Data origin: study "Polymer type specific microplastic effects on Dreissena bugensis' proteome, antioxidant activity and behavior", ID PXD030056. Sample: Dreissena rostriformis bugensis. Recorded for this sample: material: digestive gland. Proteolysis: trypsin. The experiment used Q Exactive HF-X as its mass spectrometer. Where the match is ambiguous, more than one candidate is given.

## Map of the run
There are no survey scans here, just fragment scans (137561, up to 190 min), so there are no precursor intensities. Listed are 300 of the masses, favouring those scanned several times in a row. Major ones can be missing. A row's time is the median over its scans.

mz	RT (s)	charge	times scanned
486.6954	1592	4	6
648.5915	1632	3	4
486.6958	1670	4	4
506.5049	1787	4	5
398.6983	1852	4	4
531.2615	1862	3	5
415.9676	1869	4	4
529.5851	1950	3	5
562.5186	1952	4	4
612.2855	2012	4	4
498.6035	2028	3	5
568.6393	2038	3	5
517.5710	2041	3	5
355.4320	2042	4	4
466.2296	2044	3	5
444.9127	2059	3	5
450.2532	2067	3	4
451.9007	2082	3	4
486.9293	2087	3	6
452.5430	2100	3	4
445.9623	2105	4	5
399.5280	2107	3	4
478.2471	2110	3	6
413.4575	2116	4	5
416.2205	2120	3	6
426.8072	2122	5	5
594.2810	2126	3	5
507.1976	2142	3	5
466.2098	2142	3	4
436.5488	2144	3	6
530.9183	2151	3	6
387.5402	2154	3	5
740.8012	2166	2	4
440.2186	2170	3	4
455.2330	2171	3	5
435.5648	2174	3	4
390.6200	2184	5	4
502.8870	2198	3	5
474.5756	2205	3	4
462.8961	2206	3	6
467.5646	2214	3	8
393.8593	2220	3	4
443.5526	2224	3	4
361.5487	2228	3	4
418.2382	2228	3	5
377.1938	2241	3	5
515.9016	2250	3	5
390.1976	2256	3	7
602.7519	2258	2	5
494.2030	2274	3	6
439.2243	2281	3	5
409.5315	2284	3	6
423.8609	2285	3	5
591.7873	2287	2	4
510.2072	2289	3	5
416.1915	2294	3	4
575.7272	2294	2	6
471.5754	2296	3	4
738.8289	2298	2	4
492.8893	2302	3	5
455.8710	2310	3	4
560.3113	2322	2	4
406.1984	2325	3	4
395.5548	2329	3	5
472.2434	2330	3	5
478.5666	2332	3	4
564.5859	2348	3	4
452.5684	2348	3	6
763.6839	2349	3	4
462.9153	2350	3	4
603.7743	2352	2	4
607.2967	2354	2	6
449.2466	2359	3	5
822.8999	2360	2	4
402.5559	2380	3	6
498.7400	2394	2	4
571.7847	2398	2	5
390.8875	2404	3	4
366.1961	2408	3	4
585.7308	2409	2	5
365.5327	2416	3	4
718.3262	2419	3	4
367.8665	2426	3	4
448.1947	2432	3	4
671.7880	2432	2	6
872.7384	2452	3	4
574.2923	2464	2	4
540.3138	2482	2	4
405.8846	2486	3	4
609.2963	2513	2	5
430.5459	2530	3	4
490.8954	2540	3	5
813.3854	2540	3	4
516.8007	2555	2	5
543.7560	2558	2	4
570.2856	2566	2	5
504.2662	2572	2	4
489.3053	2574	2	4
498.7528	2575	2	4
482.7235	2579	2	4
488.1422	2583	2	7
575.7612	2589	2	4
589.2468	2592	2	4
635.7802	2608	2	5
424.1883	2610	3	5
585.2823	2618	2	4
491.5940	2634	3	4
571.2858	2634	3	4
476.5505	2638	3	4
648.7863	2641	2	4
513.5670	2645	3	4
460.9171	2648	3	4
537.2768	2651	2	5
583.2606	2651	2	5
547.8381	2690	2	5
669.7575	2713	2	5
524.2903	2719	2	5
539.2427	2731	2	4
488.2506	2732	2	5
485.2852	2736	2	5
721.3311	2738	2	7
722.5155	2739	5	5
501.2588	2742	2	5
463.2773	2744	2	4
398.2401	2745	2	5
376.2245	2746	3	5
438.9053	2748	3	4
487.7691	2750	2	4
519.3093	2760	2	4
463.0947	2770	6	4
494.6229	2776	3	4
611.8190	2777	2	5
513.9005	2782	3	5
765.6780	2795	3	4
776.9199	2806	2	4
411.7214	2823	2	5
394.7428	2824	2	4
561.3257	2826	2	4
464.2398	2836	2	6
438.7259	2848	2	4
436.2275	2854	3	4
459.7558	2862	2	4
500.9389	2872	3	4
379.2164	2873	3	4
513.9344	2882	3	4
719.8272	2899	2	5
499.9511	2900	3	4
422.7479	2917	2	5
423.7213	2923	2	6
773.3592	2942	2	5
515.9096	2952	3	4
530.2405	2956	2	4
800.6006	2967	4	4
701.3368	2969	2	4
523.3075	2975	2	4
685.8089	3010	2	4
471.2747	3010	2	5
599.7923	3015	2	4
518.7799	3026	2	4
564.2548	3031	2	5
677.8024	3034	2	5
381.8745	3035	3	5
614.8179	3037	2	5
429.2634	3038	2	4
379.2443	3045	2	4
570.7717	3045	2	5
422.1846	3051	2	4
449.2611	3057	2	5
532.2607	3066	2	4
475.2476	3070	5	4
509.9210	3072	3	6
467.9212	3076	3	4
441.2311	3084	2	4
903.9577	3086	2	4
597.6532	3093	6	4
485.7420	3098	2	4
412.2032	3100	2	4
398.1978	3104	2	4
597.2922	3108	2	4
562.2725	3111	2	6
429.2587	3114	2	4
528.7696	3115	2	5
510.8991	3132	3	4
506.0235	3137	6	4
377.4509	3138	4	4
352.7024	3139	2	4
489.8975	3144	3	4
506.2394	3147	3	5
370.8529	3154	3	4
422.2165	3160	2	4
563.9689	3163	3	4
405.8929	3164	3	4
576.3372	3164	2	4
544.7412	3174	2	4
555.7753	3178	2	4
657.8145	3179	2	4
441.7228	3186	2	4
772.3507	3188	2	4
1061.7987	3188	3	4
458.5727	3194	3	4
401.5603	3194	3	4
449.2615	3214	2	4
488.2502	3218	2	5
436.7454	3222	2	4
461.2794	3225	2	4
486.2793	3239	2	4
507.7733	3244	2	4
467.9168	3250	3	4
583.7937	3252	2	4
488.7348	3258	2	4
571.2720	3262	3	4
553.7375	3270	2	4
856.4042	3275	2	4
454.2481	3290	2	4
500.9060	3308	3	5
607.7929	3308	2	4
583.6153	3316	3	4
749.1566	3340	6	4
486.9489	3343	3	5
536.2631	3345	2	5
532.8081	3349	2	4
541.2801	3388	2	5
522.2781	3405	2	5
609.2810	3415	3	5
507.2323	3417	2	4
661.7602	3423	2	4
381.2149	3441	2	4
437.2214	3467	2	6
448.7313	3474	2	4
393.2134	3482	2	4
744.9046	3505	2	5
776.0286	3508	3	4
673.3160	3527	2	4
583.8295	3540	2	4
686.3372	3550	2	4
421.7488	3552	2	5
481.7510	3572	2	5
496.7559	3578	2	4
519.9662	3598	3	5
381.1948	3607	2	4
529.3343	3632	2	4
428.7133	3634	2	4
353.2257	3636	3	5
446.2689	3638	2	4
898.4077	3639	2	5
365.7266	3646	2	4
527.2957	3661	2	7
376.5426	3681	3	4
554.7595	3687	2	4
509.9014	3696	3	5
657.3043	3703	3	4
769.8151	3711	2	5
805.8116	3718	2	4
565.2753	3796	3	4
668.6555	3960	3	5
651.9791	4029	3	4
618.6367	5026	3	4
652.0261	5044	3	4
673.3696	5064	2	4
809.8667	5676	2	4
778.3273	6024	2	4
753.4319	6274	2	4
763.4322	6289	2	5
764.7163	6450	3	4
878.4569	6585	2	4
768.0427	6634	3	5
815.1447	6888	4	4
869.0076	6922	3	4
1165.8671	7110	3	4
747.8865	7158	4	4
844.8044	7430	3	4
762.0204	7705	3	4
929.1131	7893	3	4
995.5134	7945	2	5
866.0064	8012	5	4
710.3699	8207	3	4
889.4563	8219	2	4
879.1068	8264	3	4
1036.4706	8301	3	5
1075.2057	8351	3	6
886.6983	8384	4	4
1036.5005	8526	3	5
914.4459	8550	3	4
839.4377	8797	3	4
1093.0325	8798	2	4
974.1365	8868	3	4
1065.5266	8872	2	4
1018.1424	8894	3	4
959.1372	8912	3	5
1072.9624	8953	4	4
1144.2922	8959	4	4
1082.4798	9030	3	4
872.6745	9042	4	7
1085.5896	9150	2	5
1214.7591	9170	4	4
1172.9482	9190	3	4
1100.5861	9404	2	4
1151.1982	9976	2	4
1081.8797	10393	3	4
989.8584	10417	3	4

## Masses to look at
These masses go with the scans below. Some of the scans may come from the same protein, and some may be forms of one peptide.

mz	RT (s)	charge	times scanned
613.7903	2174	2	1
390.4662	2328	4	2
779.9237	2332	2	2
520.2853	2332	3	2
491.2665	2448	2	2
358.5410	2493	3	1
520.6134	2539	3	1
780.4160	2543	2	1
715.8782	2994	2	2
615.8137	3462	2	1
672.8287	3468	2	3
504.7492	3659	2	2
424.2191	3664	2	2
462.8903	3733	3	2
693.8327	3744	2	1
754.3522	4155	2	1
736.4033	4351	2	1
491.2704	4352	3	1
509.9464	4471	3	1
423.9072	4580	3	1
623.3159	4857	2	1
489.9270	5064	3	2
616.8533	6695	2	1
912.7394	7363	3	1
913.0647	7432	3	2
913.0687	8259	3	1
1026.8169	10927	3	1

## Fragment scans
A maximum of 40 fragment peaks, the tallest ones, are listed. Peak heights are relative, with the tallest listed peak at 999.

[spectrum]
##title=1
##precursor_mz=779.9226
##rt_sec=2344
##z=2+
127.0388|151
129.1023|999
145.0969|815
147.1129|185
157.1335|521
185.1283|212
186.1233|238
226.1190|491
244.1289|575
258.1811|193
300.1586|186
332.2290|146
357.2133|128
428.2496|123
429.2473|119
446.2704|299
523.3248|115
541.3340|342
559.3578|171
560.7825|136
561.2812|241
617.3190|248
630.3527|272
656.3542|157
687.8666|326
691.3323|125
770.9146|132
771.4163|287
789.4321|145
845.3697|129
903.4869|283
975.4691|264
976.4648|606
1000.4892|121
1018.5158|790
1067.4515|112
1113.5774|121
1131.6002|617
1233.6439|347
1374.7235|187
Best hit: AIDKLDNTEINGKK [confident]
Matched peaks:
129.1023 y1-H2O
1018.5158 y9
1131.6002 y10
244.1289 internal DK
157.1335 a2
541.3340 b5
687.8666 y12++
446.2704 y4
771.4163 precursor-NH3++
903.4869 y8
630.3527 y11++
186.1233 internal GK
185.1283 b2
258.1811 y2-NH3
1374.7235 y12
300.1586 b3
147.1129 y1
559.3578 y5
656.3542 b6
332.2290 y3
770.9146 precursor-H2O++
357.2133 internal IDK
428.2496 b4
1000.4892 b9
1113.5774 b10
429.2473 y4-NH3
523.3248 b5-H2O

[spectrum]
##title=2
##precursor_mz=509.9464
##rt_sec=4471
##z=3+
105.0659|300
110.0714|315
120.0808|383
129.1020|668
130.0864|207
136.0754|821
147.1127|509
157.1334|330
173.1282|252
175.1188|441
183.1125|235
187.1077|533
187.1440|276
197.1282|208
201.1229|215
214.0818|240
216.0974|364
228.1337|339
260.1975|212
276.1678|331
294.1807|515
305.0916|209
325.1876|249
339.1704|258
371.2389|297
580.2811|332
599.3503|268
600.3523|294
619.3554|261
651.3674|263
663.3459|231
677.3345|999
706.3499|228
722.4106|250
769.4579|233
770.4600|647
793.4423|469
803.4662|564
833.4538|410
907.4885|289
Best hit: IHSIVSLTPYQNR [probable]
Matched peaks:
677.3345 y5
136.0754 imm. Y
175.1188 y1
580.2811 y4
110.0714 imm. H
619.3554 b6-H2O
339.1704 y5++
Probably mixed in: LNAAEYVIK, charge 2, m/z 510.79; its peaks: y1 147.1127, b2 228.1337, y2 260.1975, y5 651.3674, y6 722.4106, y7 793.4423, y8 907.4885

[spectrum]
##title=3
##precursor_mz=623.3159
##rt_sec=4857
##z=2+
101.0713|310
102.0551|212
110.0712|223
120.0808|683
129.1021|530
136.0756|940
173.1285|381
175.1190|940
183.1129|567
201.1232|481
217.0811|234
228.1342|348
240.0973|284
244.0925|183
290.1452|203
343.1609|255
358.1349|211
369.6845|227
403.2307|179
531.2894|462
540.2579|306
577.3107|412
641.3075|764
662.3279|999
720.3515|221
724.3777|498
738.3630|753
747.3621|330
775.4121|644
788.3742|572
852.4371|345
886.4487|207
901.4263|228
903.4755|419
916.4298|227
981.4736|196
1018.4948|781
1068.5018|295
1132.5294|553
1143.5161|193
Best hit: INDQLMQLDR [confident]
Matched peaks:
662.3279 y5
175.1190 y1
1018.4948 y8
775.4121 y6
1132.5294 y9
531.2894 y4
903.4755 y7
228.1342 b2
101.0713 imm. Q
343.1609 b3
358.1349 internal NDQ
886.4487 y7-NH3
290.1452 y2
403.2307 y3

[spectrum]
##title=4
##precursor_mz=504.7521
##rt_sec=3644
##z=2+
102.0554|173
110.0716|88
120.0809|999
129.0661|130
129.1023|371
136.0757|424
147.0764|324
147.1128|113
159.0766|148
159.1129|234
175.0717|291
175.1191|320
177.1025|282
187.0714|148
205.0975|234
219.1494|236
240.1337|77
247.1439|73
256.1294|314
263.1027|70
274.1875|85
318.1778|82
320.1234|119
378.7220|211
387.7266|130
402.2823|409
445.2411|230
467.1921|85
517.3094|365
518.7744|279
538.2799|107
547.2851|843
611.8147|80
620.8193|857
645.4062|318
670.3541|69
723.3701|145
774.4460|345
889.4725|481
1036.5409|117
Best hit: DAVYELNGK [likely]
Matched peaks:
136.0757 imm. Y
129.1023 y1-H2O
102.0554 imm. E
159.0766 a2
187.0714 b2
723.3701 y6
147.1128 y1
318.1778 y3

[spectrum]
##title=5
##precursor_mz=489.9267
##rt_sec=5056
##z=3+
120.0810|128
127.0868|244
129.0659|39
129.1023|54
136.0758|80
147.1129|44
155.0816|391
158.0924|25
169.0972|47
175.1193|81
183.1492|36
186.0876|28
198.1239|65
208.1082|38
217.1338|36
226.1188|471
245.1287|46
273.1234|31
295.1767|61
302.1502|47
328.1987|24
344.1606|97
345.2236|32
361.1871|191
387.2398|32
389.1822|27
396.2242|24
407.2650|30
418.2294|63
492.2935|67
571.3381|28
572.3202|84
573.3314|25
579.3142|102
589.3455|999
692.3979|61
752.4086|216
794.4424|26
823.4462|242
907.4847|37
Best hit: unknown
A peptide near this m/z would explain some peaks: GPAYPFGIR, charge 2, m/z 489.26; its peaks: b2 155.0816, y1 175.1193, b3 226.1188, y3 345.2236, b4 389.1822, y4 492.2935, y5 589.3455, y6 752.4086, y7 823.4462

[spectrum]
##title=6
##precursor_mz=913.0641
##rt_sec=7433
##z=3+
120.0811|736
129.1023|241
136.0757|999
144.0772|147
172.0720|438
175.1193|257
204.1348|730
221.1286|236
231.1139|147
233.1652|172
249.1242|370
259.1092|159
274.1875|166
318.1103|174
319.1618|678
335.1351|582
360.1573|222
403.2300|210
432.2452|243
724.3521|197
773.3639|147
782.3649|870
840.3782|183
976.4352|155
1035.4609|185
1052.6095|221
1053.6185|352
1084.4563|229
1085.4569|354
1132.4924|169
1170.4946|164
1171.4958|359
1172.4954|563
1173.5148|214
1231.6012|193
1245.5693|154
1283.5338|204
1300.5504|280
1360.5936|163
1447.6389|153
Best hit: NGYSFVEFDDPRDADDAVYELN[+0.9840]GK [probable]
Matched peaks:
136.0757 imm. Y
782.3649 y14++
120.0811 imm. F
204.1348 y2
319.1618 y3
335.1351 b3
172.0720 b2
432.2452 y4
129.1023 y1-H2O
724.3521 y6
1035.4609 y18++
318.1103 b3-NH3
144.0772 a2
773.3639 y14-H2O++

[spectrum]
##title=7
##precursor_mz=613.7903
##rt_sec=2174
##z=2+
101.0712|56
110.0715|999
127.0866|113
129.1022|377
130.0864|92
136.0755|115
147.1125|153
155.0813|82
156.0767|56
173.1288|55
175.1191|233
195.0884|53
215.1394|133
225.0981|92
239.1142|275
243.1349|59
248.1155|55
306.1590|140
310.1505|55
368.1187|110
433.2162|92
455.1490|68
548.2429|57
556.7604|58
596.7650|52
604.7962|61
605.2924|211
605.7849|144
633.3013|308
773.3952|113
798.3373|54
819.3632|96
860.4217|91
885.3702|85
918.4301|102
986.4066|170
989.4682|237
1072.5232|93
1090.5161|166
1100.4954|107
Best hit: unidentified

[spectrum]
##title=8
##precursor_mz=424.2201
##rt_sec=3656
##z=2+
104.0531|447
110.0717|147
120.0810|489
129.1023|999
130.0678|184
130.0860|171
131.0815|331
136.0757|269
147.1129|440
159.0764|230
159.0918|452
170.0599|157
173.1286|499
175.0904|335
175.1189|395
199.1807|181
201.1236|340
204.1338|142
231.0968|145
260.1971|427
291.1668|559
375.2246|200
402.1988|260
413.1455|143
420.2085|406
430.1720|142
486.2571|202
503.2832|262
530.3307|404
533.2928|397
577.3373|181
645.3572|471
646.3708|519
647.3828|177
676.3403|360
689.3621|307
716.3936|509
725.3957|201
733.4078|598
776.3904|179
Best hit: ASWQDLK [confident]
Matched peaks:
129.1023 y1-H2O
159.0918 imm. W
147.1129 y1
260.1971 y2
131.0815 a2
689.3621 y5
503.2832 y4
159.0764 b2
486.2571 y4-NH3
375.2246 y3
776.3904 y6
130.0860 y1-NH3
430.1720 internal WQD

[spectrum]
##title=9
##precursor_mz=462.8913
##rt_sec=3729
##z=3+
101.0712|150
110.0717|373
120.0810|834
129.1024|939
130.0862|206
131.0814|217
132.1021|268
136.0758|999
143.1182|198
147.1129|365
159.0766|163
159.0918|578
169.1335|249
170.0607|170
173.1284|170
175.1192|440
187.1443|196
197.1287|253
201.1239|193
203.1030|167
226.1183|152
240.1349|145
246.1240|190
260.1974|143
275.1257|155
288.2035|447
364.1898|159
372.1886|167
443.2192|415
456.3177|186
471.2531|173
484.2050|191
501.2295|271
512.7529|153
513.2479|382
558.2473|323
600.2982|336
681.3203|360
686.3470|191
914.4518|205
Relative to scan 8, the neutral mass is about 539.23 Da heavier. Recurring here: that scan's b2. Shifted by that mass: scan 8's y1 to 686.3470 (y5 here), y3 to 914.4518 (y7 here).
Best hit: ASWQDLKDHMR [confident]
Matched peaks:
159.0918 imm. W
175.1192 y1
443.2192 y3
513.2479 y8-NH3++
110.0717 imm. H
558.2473 y4
131.0814 a2
914.4518 y7
686.3470 y5
159.0766 b2
512.7529 y8-H2O++
101.0712 imm. Q

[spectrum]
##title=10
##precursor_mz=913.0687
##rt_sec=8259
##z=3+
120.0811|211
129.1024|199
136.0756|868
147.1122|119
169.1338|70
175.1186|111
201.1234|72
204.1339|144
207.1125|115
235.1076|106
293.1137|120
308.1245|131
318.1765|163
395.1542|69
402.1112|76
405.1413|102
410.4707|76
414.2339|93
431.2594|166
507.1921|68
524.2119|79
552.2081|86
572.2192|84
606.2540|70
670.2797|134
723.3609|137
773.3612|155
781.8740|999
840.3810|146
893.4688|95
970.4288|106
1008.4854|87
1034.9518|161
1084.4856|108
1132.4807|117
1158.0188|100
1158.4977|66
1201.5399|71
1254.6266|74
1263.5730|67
Best hit: N[+0.9840]GYSFVEFDDPRDADDAVYELNGK [probable]
Matched peaks:
781.8740 y14++
136.0756 imm. Y
120.0811 imm. F
129.1024 y1-H2O
431.2594 y4
318.1765 y3
1034.9518 y18++
773.3612 y14-NH3++
204.1339 y2
723.3609 y6
670.2797 internal PRDADD
308.1245 a3
293.1137 internal YE
147.1122 y1
207.1125 internal SF-CO
1084.4856 y19++
235.1076 internal SF
970.4288 y17++
405.1413 b4-H2O
1158.0188 y20++
893.4688 y8
414.2339 y4-NH3
1008.4854 y9
552.2081 b5-H2O
1201.5399 y21++

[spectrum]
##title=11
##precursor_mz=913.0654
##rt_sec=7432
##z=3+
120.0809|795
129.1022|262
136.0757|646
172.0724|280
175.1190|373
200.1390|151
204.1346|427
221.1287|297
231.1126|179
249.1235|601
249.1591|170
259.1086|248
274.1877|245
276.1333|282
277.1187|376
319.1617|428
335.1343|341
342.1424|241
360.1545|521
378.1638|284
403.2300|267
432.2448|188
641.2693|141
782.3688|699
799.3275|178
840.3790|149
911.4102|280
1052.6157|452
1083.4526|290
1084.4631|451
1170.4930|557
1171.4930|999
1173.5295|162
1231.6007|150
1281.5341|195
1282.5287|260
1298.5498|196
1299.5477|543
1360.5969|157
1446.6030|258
The same precursor as scan 6 and at about the same time. The peaks in common include scan 6's b2, b3, y2, y3, y4 and y14++.
Best hit: NGYSFVEFDDPRDADDAVYELN[+0.9840]GK [probable]
Matched peaks:
120.0809 imm. F
782.3688 y14++
136.0757 imm. Y
319.1617 y3
204.1346 y2
335.1343 b3
172.0724 b2
129.1022 y1-H2O
432.2448 y4

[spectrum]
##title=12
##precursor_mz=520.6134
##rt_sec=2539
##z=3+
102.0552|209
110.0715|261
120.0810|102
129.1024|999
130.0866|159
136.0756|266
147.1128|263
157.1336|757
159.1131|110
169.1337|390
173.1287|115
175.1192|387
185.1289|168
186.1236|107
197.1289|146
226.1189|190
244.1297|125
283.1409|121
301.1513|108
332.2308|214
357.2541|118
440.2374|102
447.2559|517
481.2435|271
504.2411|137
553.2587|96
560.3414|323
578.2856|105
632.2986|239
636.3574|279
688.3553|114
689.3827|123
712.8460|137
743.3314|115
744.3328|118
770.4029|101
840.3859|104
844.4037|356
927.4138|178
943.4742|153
Relative to scan 1, the neutral mass is about 0.99 Da heavier. The peaks in common include that scan's b2, y1 and y3. Shifted by that mass, divided by the ion's charge: scan 1's y4 to 447.2559, y5 to 560.3414, y12++ to 688.3553.
Best hit: AIDKLDNTEIN[+0.9840]GKK [confident]
Matched peaks:
129.1024 y1-H2O
157.1336 a2
447.2559 y4
560.3414 y5
147.1128 y1
332.2308 y3
102.0552 imm. E
185.1289 b2
130.0866 y1-NH3
689.3827 y6
688.3553 y12++
301.1513 internal N[+0.9840]GK
770.4029 b7

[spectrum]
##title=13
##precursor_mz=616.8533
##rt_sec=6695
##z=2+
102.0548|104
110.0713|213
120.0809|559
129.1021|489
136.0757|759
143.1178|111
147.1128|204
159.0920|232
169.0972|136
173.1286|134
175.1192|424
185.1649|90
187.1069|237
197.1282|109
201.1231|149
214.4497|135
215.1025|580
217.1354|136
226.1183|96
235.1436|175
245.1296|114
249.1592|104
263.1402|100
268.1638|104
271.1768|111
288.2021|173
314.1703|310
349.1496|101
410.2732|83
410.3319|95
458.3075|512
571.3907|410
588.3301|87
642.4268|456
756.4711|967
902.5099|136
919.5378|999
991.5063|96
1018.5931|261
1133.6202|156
Best hit: VDVYNAIGIIR [confident]
Matched peaks:
919.5378 y8
756.4711 y7
136.0757 imm. Y
215.1025 b2
458.3075 y4
642.4268 y6
175.1192 y1
571.3907 y5
314.1703 b3
1018.5931 y9
187.1069 a2
235.1436 internal VY-CO
288.2021 y2
1133.6202 y10
902.5099 y8-NH3
271.1768 y2-NH3
349.1496 internal YNA
263.1402 internal VY

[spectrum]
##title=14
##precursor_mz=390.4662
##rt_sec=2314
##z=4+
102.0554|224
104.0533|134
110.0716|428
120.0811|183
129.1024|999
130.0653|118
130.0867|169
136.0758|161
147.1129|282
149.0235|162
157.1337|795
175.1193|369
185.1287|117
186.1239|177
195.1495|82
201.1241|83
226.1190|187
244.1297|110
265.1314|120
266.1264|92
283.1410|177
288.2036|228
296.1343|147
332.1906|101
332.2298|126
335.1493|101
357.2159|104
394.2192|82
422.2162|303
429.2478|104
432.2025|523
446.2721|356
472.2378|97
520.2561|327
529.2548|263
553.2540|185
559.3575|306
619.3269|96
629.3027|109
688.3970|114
The same neutral mass as scan 1, in a different charge state. The peaks in common include scan 1's b2, y1, y3, y4 and y5.
Best hit: AIDKLDNTEINGKK [probable]
Matched peaks:
129.1024 y1-H2O
157.1337 a2
446.2721 y4
559.3575 y5
147.1129 y1
102.0554 imm. E
130.0867 y1-NH3
332.2298 y3
185.1287 b2
688.3970 y6
429.2478 y4-NH3
357.2159 internal IDK
472.2378 internal DKLD

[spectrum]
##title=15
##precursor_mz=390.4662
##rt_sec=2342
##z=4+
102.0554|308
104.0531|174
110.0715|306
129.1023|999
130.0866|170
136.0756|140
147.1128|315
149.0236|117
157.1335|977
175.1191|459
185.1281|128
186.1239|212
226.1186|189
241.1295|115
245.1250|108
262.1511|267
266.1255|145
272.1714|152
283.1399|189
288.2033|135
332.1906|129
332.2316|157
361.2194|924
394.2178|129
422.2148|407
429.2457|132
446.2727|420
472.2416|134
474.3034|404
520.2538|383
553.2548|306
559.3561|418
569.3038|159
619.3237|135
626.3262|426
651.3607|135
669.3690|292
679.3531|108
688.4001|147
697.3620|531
Same precursor as scan 14 and at about the same time. Shared peaks include that scan's b2, y1, y3, y4, y5 and y6.
Best hit: AIDKLDNTEINGKK [probable]
Matched peaks:
129.1023 y1-H2O
157.1335 a2
446.2727 y4
559.3561 y5
147.1128 y1
102.0554 imm. E
130.0866 y1-NH3
332.2316 y3
688.4001 y6
472.2416 internal DKLD
429.2457 y4-NH3
185.1281 b2
679.3531 y12-NH3++

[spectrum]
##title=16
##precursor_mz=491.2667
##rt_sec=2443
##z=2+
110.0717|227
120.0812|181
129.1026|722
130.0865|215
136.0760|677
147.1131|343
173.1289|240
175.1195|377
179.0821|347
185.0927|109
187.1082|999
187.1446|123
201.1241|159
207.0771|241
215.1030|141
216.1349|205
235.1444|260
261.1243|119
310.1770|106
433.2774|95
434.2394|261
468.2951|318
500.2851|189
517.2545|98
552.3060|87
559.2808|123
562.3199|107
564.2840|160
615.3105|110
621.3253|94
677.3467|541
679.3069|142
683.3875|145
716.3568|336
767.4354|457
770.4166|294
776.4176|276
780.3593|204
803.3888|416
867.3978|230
Best hit: DRMRLYK [possible]; else VSDEKIYK [unlikely]; else VDAVLSSYK [unlikely]
Another sequence also explains some of the peaks.
Matched peaks (top candidate):
129.1026 y1-H2O
136.0760 imm. Y
147.1131 y1
130.0865 y1-NH3
559.2808 b4
310.1770 y2

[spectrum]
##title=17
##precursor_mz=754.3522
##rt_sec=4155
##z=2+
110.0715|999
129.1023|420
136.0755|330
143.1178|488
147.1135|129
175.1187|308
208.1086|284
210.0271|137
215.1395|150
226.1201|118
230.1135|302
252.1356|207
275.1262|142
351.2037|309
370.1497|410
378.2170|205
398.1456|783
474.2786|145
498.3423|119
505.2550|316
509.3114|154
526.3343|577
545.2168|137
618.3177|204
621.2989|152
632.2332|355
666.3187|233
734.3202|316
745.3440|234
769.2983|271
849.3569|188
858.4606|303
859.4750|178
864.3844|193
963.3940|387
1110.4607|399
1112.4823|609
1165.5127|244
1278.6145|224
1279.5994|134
Best hit: TQLGDNNVGSEAFR [possible]
Matched peaks:
175.1187 y1
230.1135 b2
1165.5127 y11
666.3187 y6
1278.6145 y12

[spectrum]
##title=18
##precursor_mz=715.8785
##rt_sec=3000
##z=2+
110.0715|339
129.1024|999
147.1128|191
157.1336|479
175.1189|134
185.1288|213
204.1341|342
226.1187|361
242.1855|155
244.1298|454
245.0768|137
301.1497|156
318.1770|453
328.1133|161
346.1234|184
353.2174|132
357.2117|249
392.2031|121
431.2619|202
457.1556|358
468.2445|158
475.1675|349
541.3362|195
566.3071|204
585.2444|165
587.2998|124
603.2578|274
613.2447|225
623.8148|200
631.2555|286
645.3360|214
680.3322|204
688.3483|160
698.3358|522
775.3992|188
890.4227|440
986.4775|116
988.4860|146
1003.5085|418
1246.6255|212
Against scan 1, this peptide measures about 128.09 Da lighter. Recurring here: scan 1's b2, b5 and y1. Moved by the same mass: that scan's y3 to 204.1341 (y2 here), y4 to 318.1770 (y3 here), y5 to 431.2619 (y4 here), y8 to 775.3992 (y7 here), y9 to 890.4227 (y8 here).
Best hit: AIDKLDNTEINGK [confident]
Matched peaks:
129.1024 y1-H2O
157.1336 a2
318.1770 y3
890.4227 y8
1003.5085 y9
204.1341 y2
357.2117 internal IDK
185.1288 b2
1246.6255 y11
566.3071 y10++
431.2619 y4
623.8148 y11++
541.3362 b5
147.1128 y1
775.3992 y7
301.1497 y3-NH3
986.4775 y9-NH3

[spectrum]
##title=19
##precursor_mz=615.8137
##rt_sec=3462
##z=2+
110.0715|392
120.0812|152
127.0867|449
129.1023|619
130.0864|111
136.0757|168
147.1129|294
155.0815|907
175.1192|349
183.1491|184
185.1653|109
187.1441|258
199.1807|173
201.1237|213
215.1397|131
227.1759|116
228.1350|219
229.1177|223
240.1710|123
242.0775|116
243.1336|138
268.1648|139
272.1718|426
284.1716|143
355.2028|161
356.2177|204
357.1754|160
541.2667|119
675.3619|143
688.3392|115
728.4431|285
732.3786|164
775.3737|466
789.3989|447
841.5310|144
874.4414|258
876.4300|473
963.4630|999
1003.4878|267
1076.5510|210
Best hit: AGVEVSFADAHK [probable]
Matched peaks:
129.1023 y1-H2O
775.3737 y7
110.0715 imm. H
147.1129 y1
1003.4878 y9
874.4414 y8
228.1350 b3
355.2028 y3
357.1754 b4
120.0812 imm. F
284.1716 y2
541.2667 y5
688.3392 y6
130.0864 y1-NH3

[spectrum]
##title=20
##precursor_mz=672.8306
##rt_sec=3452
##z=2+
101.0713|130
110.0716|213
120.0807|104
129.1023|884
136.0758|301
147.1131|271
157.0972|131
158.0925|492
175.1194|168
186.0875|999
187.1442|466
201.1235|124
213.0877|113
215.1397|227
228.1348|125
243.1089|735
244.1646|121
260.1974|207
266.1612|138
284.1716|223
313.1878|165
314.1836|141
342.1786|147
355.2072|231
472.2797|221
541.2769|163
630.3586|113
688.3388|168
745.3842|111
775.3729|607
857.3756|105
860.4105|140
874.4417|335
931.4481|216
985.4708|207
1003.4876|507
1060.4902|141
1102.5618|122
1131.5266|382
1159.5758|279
Compared with scan 19, the neutral mass is about 114.03 Da heavier. Recurring here: that scan's y1, y2, y3, y5, y6, y7, y8 and y9. Shifted by that mass: that scan's b3 to 342.1786 (b4 here).
Best hit: NAGVEVSFADAHK [confident]
Matched peaks:
186.0875 b2
129.1023 y1-H2O
243.1089 b3
775.3729 y7
1003.4876 y9
158.0925 a2
874.4417 y8
1159.5758 y11
147.1131 y1
355.2072 y3
284.1716 y2
110.0716 imm. H
985.4708 y9-H2O
688.3388 y6
541.2769 y5
342.1786 b4
314.1836 a4
266.1612 y2-H2O
157.0972 internal GV
228.1348 internal AGV
1102.5618 y10
120.0807 imm. F
Probably mixed in: TLAEADDQEVVR, charge 2, m/z 673.33; its peaks: y1 175.1194, b2 215.1397, y5 630.3586, y6 745.3842, y7 860.4105, y8 931.4481, y9 1060.4902, y10 1131.5266

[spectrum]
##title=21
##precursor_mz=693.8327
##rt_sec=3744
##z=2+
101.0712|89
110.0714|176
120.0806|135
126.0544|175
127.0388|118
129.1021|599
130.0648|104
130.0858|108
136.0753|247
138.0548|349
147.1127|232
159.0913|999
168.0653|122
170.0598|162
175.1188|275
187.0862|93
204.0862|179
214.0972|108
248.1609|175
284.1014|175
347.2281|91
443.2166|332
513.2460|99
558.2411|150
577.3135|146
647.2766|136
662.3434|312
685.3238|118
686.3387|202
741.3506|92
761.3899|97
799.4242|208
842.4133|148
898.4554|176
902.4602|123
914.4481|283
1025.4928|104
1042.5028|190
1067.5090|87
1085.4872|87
Same neutral mass as scan 9, in a different charge state and at about the same time. Shared peaks include scan 9's y1, y3, y4, y5 and y7.
Best hit: ASWQDLKDHMR [confident]
Matched peaks:
159.0913 imm. W
443.2166 y3
914.4481 y7
175.1188 y1
799.4242 y6
686.3387 y5
1042.5028 y8
110.0714 imm. H
558.2411 y4
685.3238 precursor-NH3++
1025.4928 y8-NH3
513.2460 y8-NH3++
101.0712 imm. Q

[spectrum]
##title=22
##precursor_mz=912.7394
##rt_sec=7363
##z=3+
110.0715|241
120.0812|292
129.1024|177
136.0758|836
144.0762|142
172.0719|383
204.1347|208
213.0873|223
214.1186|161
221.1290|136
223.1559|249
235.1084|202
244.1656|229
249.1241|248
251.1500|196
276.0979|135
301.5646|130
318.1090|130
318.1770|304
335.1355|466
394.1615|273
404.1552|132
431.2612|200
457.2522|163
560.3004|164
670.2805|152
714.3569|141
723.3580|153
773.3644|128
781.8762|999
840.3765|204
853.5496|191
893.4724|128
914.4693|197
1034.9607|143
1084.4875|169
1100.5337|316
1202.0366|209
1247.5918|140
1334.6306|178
Against scan 6, this peptide measures about 0.97 Da lighter. The peaks in common include that scan's b2, b3 and y2. Shifted by that mass, divided by the ion's charge: that scan's y4 to 431.2612, y14++ to 781.8762, y18++ to 1034.9607.
Best hit: NGYSFVEFDDPRDADDAVYELNGK [probable]
Matched peaks:
781.8762 y14++
136.0758 imm. Y
335.1355 b3
172.0719 b2
318.1770 y3
120.0812 imm. F
213.0873 internal DP
204.1347 y2
235.1084 internal SF
431.2612 y4
129.1024 y1-H2O
1084.4875 y19++
560.3004 y5
670.2805 internal PRDADD
1034.9607 y18++
144.0762 a2
404.1552 b4-H2O
318.1090 b3-NH3
773.3644 y14-NH3++
893.4724 y8

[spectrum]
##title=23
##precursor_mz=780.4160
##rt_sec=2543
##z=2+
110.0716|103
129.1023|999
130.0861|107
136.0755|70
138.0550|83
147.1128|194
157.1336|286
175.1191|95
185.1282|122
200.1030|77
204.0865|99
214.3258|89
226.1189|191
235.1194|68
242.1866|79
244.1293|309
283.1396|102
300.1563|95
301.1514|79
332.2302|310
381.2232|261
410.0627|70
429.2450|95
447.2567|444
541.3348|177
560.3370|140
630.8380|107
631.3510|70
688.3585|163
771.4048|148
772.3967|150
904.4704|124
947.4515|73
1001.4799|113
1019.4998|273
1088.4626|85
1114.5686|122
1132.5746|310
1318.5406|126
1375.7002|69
Same neutral mass as scan 12, at another charge and at about the same time. Recurring here: scan 12's b2, y1, y3, y4, y5 and y12++.
Best hit: AIDKLDNTEIN[+0.9840]GKK [probable]
Matched peaks:
129.1023 y1-H2O
447.2567 y4
1132.5746 y10
332.2302 y3
244.1293 internal DK
157.1336 a2
1019.4998 y9
147.1128 y1
541.3348 b5
688.3585 y12++
771.4048 precursor-H2O++
560.3370 y5
904.4704 y8
1114.5686 y10-H2O
185.1282 b2
1001.4799 y9-H2O
130.0861 y1-NH3
630.8380 y11++
300.1563 b3
429.2450 y4-H2O
301.1514 internal N[+0.9840]GK
242.1866 internal KL
1375.7002 y12

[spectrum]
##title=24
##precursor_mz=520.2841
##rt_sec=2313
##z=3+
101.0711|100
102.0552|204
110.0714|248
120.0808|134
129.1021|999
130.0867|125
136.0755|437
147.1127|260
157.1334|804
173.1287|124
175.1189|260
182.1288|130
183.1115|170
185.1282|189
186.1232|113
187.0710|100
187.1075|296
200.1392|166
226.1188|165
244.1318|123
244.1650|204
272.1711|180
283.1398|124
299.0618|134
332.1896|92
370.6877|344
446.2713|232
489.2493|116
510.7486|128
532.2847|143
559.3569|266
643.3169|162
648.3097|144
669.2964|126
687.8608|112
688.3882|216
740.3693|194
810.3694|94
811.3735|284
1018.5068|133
The same neutral mass as scan 1, in a different charge state. Shared peaks include scan 1's b2, y1, y4, y5, y9 and y12++.
Best hit: AIDKLDNTEINGKK [probable]
Matched peaks:
129.1021 y1-H2O
157.1334 a2
559.3569 y5
147.1127 y1
446.2713 y4
688.3882 y6
102.0552 imm. E
185.1282 b2
1018.5068 y9
130.0867 y1-NH3
687.8608 y12++

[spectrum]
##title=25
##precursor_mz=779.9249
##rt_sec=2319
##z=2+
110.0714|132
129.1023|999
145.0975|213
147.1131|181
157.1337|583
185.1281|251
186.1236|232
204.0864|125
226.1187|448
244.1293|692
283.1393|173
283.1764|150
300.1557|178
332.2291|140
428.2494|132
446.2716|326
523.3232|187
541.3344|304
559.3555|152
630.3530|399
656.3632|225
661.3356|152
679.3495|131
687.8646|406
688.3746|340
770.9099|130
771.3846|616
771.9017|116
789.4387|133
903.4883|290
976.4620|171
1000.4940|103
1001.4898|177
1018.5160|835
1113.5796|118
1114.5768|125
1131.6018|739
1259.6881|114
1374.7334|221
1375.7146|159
The same neutral mass as scan 14, in a different charge state and at about the same time. The peaks in common include that scan's b2, y1, y3, y4 and y5.
Best hit: AIDKLDNTEINGKK [confident]
Matched peaks:
129.1023 y1-H2O
1018.5160 y9
1131.6018 y10
244.1293 internal DK
157.1337 a2
687.8646 y12++
630.3530 y11++
446.2716 y4
541.3344 b5
903.4883 y8
185.1281 b2
186.1236 internal GK
656.3632 b6
1374.7334 y12
523.3232 b5-H2O
147.1131 y1
300.1557 b3
1001.4898 y9-NH3
559.3555 y5
332.2291 y3
789.4387 y7
428.2494 b4
679.3495 y12-NH3++
1114.5768 y10-NH3
1113.5796 b10
1259.6881 y11
1000.4940 b9

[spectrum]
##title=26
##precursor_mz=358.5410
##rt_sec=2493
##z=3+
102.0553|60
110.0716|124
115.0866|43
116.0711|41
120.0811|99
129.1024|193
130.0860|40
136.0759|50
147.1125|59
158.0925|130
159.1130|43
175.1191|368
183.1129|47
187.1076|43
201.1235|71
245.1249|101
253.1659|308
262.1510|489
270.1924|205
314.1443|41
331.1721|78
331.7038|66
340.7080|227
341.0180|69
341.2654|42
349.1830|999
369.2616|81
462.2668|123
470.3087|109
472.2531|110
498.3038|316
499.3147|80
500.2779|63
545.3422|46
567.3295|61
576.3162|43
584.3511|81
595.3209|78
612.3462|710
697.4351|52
Best hit: LRVENLSSR [confident]
Matched peaks:
349.1830 y3
612.3462 b5
262.1510 y2
175.1191 y1
498.3038 b4
253.1659 b2-NH3
270.1924 b2
158.0925 y1-NH3
462.2668 y4
472.2531 y8-NH3++
470.3087 a4
245.1249 y2-NH3
584.3511 a5
369.2616 b3
595.3209 b5-NH3
331.1721 y3-H2O
201.1235 internal LS
102.0553 imm. E
183.1129 internal LS-H2O
576.3162 y5
341.2654 a3

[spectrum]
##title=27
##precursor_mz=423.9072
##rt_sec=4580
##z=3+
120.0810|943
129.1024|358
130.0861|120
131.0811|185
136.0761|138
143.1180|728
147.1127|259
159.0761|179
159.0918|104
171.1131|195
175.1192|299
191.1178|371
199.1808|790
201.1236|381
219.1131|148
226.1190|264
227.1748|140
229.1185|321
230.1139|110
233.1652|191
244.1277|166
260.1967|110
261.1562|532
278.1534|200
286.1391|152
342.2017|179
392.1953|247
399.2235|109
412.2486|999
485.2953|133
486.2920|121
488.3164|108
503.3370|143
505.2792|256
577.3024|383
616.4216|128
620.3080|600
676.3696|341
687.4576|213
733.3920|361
Best hit: AFLDPAGLPGRR [possible]
Matched peaks:
412.2486 y8++
120.0810 imm. F
191.1178 a2
175.1192 y1
226.1190 internal PAG
219.1131 b2
485.2953 y4

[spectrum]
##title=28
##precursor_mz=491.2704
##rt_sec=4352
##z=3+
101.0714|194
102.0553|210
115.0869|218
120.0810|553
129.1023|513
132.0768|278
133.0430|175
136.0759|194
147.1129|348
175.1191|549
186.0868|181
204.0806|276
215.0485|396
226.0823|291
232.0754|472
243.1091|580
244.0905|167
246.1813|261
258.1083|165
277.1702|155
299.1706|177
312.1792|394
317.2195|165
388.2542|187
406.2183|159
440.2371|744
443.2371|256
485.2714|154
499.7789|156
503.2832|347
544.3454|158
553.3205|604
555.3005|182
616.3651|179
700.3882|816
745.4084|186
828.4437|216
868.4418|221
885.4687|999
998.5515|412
Best hit: no confident match

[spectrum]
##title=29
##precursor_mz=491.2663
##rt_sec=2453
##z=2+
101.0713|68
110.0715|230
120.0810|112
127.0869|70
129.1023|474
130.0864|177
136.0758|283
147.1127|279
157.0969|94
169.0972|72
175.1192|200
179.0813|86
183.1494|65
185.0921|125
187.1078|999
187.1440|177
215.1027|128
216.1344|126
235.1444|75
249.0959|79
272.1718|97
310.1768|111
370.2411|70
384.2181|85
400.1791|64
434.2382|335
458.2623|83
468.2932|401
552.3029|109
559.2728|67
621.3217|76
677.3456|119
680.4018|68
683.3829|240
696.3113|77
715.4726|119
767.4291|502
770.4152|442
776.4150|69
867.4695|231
Best hit: VSDEKIYK [likely]
Matched peaks:
187.1078 b2
129.1023 y1-H2O
136.0758 imm. Y
147.1127 y1
130.0864 y1-NH3
310.1768 y2
169.0972 b2-H2O
680.4018 y5
559.2728 b5

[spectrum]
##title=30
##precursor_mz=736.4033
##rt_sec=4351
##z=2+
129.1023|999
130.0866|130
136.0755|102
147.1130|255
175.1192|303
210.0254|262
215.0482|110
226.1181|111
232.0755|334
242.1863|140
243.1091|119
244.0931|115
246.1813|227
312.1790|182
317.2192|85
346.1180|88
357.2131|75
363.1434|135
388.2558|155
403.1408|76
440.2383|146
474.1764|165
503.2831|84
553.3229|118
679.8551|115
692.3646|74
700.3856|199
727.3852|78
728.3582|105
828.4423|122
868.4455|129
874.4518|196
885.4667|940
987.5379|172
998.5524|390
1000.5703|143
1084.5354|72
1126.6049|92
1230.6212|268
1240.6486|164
Best hit: no reliable match

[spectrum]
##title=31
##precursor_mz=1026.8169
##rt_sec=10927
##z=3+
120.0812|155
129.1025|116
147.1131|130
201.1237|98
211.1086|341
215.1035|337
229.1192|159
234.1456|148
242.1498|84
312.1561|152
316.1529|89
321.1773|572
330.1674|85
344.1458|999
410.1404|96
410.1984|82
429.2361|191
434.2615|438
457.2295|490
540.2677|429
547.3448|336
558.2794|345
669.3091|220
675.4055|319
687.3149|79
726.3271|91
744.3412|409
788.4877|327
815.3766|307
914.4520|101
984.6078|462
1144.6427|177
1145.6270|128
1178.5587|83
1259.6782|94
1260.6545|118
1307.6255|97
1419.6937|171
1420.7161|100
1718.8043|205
Best hit: [+42.0106]-SVDLTEGAVESMVGGGQC[+57.0215]DC[+57.0215]PVLQILSSK [confident]
Matched peaks:
344.1458 b3
321.1773 y3
457.2295 b4
984.6078 y9
434.2615 y4
540.2677 b5-H2O
744.3412 b7
558.2794 b5
211.1086 b2-H2O
215.1035 internal VD
547.3448 y5
788.4877 y7
675.4055 y6
815.3766 b8
669.3091 b6-H2O
1718.8043 y16
429.2361 a4
1144.6427 y10
1419.6937 y12
229.1192 b2
312.1561 internal DLT-H2O
234.1456 y2
147.1131 y1
129.1025 y1-H2O
914.4520 b9
201.1237 a2
1259.6782 y11
726.3271 b7-H2O
316.1529 a3
330.1674 internal DLT
242.1498 internal LQ
687.3149 b6

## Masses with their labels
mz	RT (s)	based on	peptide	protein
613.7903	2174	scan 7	not assigned	-
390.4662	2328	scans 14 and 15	AIDKLDNTEINGKK	RRM domain-containing protein (A0A9D4L936)
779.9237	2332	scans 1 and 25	AIDKLDNTEINGKK	RRM domain-containing protein (A0A9D4L936)
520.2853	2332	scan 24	AIDKLDNTEINGKK	RRM domain-containing protein (A0A9D4L936)
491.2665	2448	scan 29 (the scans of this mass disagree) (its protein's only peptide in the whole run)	VSDEKIYK (uncertain)	STAS domain-containing protein (A0A9D4QP96), if the peptide is right (rests on one peptide)
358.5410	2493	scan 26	LRVENLSSR	RRM domain-containing protein (A0A9D4L936)
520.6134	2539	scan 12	AIDKLDNTEIN[+0.9840]GKK	RRM domain-containing protein (A0A9D4L936)
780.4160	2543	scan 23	AIDKLDNTEIN[+0.9840]GKK	RRM domain-containing protein (A0A9D4L936)
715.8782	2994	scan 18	AIDKLDNTEINGK	RRM domain-containing protein (A0A9D4L936)
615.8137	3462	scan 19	AGVEVSFADAHK	RRM domain-containing protein (A0A9D4L936)
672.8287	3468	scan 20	NAGVEVSFADAHK	RRM domain-containing protein (A0A9D4L936)
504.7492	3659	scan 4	DAVYELNGK (uncertain)	RRM domain-containing protein (A0A9D4L936), if the peptide is right
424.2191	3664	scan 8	ASWQDLK	RRM domain-containing protein (A0A9D4L936)
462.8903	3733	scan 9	ASWQDLKDHMR	RRM domain-containing protein (A0A9D4L936)
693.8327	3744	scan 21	ASWQDLKDHMR	RRM domain-containing protein (A0A9D4L936)
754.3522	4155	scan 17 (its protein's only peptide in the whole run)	TQLGDNNVGSEAFR (only a guess)	Uncharacterized protein (A0A9D4MWN7), if the peptide is right (rests on one peptide)
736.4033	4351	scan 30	not assigned	-
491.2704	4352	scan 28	not assigned	-
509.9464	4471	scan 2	IHSIVSLTPYQNR	Replication protein A subunit (A0A9D4LGS7)
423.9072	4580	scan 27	AFLDPAGLPGRR (uncertain)	glutamate carboxypeptidase II (A0A9D4L9N7), if the peptide is right
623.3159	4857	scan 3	INDQLMQLDR	glutamate carboxypeptidase II (A0A9D4L9N7)
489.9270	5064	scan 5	not assigned	-
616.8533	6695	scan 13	VDVYNAIGIIR	glutamate carboxypeptidase II (A0A9D4L9N7)
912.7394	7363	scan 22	NGYSFVEFDDPRDADDAVYELNGK	RRM domain-containing protein (A0A9D4L936)
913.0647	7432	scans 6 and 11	NGYSFVEFDDPRDADDAVYELN[+0.9840]GK	RRM domain-containing protein (A0A9D4L936)
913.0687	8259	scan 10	N[+0.9840]GYSFVEFDDPRDADDAVYELNGK	RRM domain-containing protein (A0A9D4L936)
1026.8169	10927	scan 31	[+42.0106]-SVDLTEGAVESMVGGGQC[+57.0215]DC[+57.0215]PVLQILSSK	Replication protein A subunit (A0A9D4LGS7)

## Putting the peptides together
- Scans 1, 6, 8, 9, 10, 11, 12, 14, 15, 18, 19, 20, 21, 22, 23, 24, 25 and 26: 8 peptides of RRM domain-containing protein (DPMN_096810, A0A9D4L936, Dreissena polymorpha). These scans cover residues 38-61, 144-176 and 195-208 of its 268 residues. Scan 4 may belong here too.
- Scans 2 and 31: 2 peptides of Replication protein A subunit (DPMN_100149, A0A9D4LGS7, Dreissena polymorpha). These scans cover residues 2-30 and 178-190 of its 508 residues.
- Scans 3 and 13: 2 peptides of glutamate carboxypeptidase II (DPMN_095600, A0A9D4L9N7, Dreissena polymorpha). These scans cover residues 368-378 and 677-686 of its 770 residues. Scan 27 may belong here too.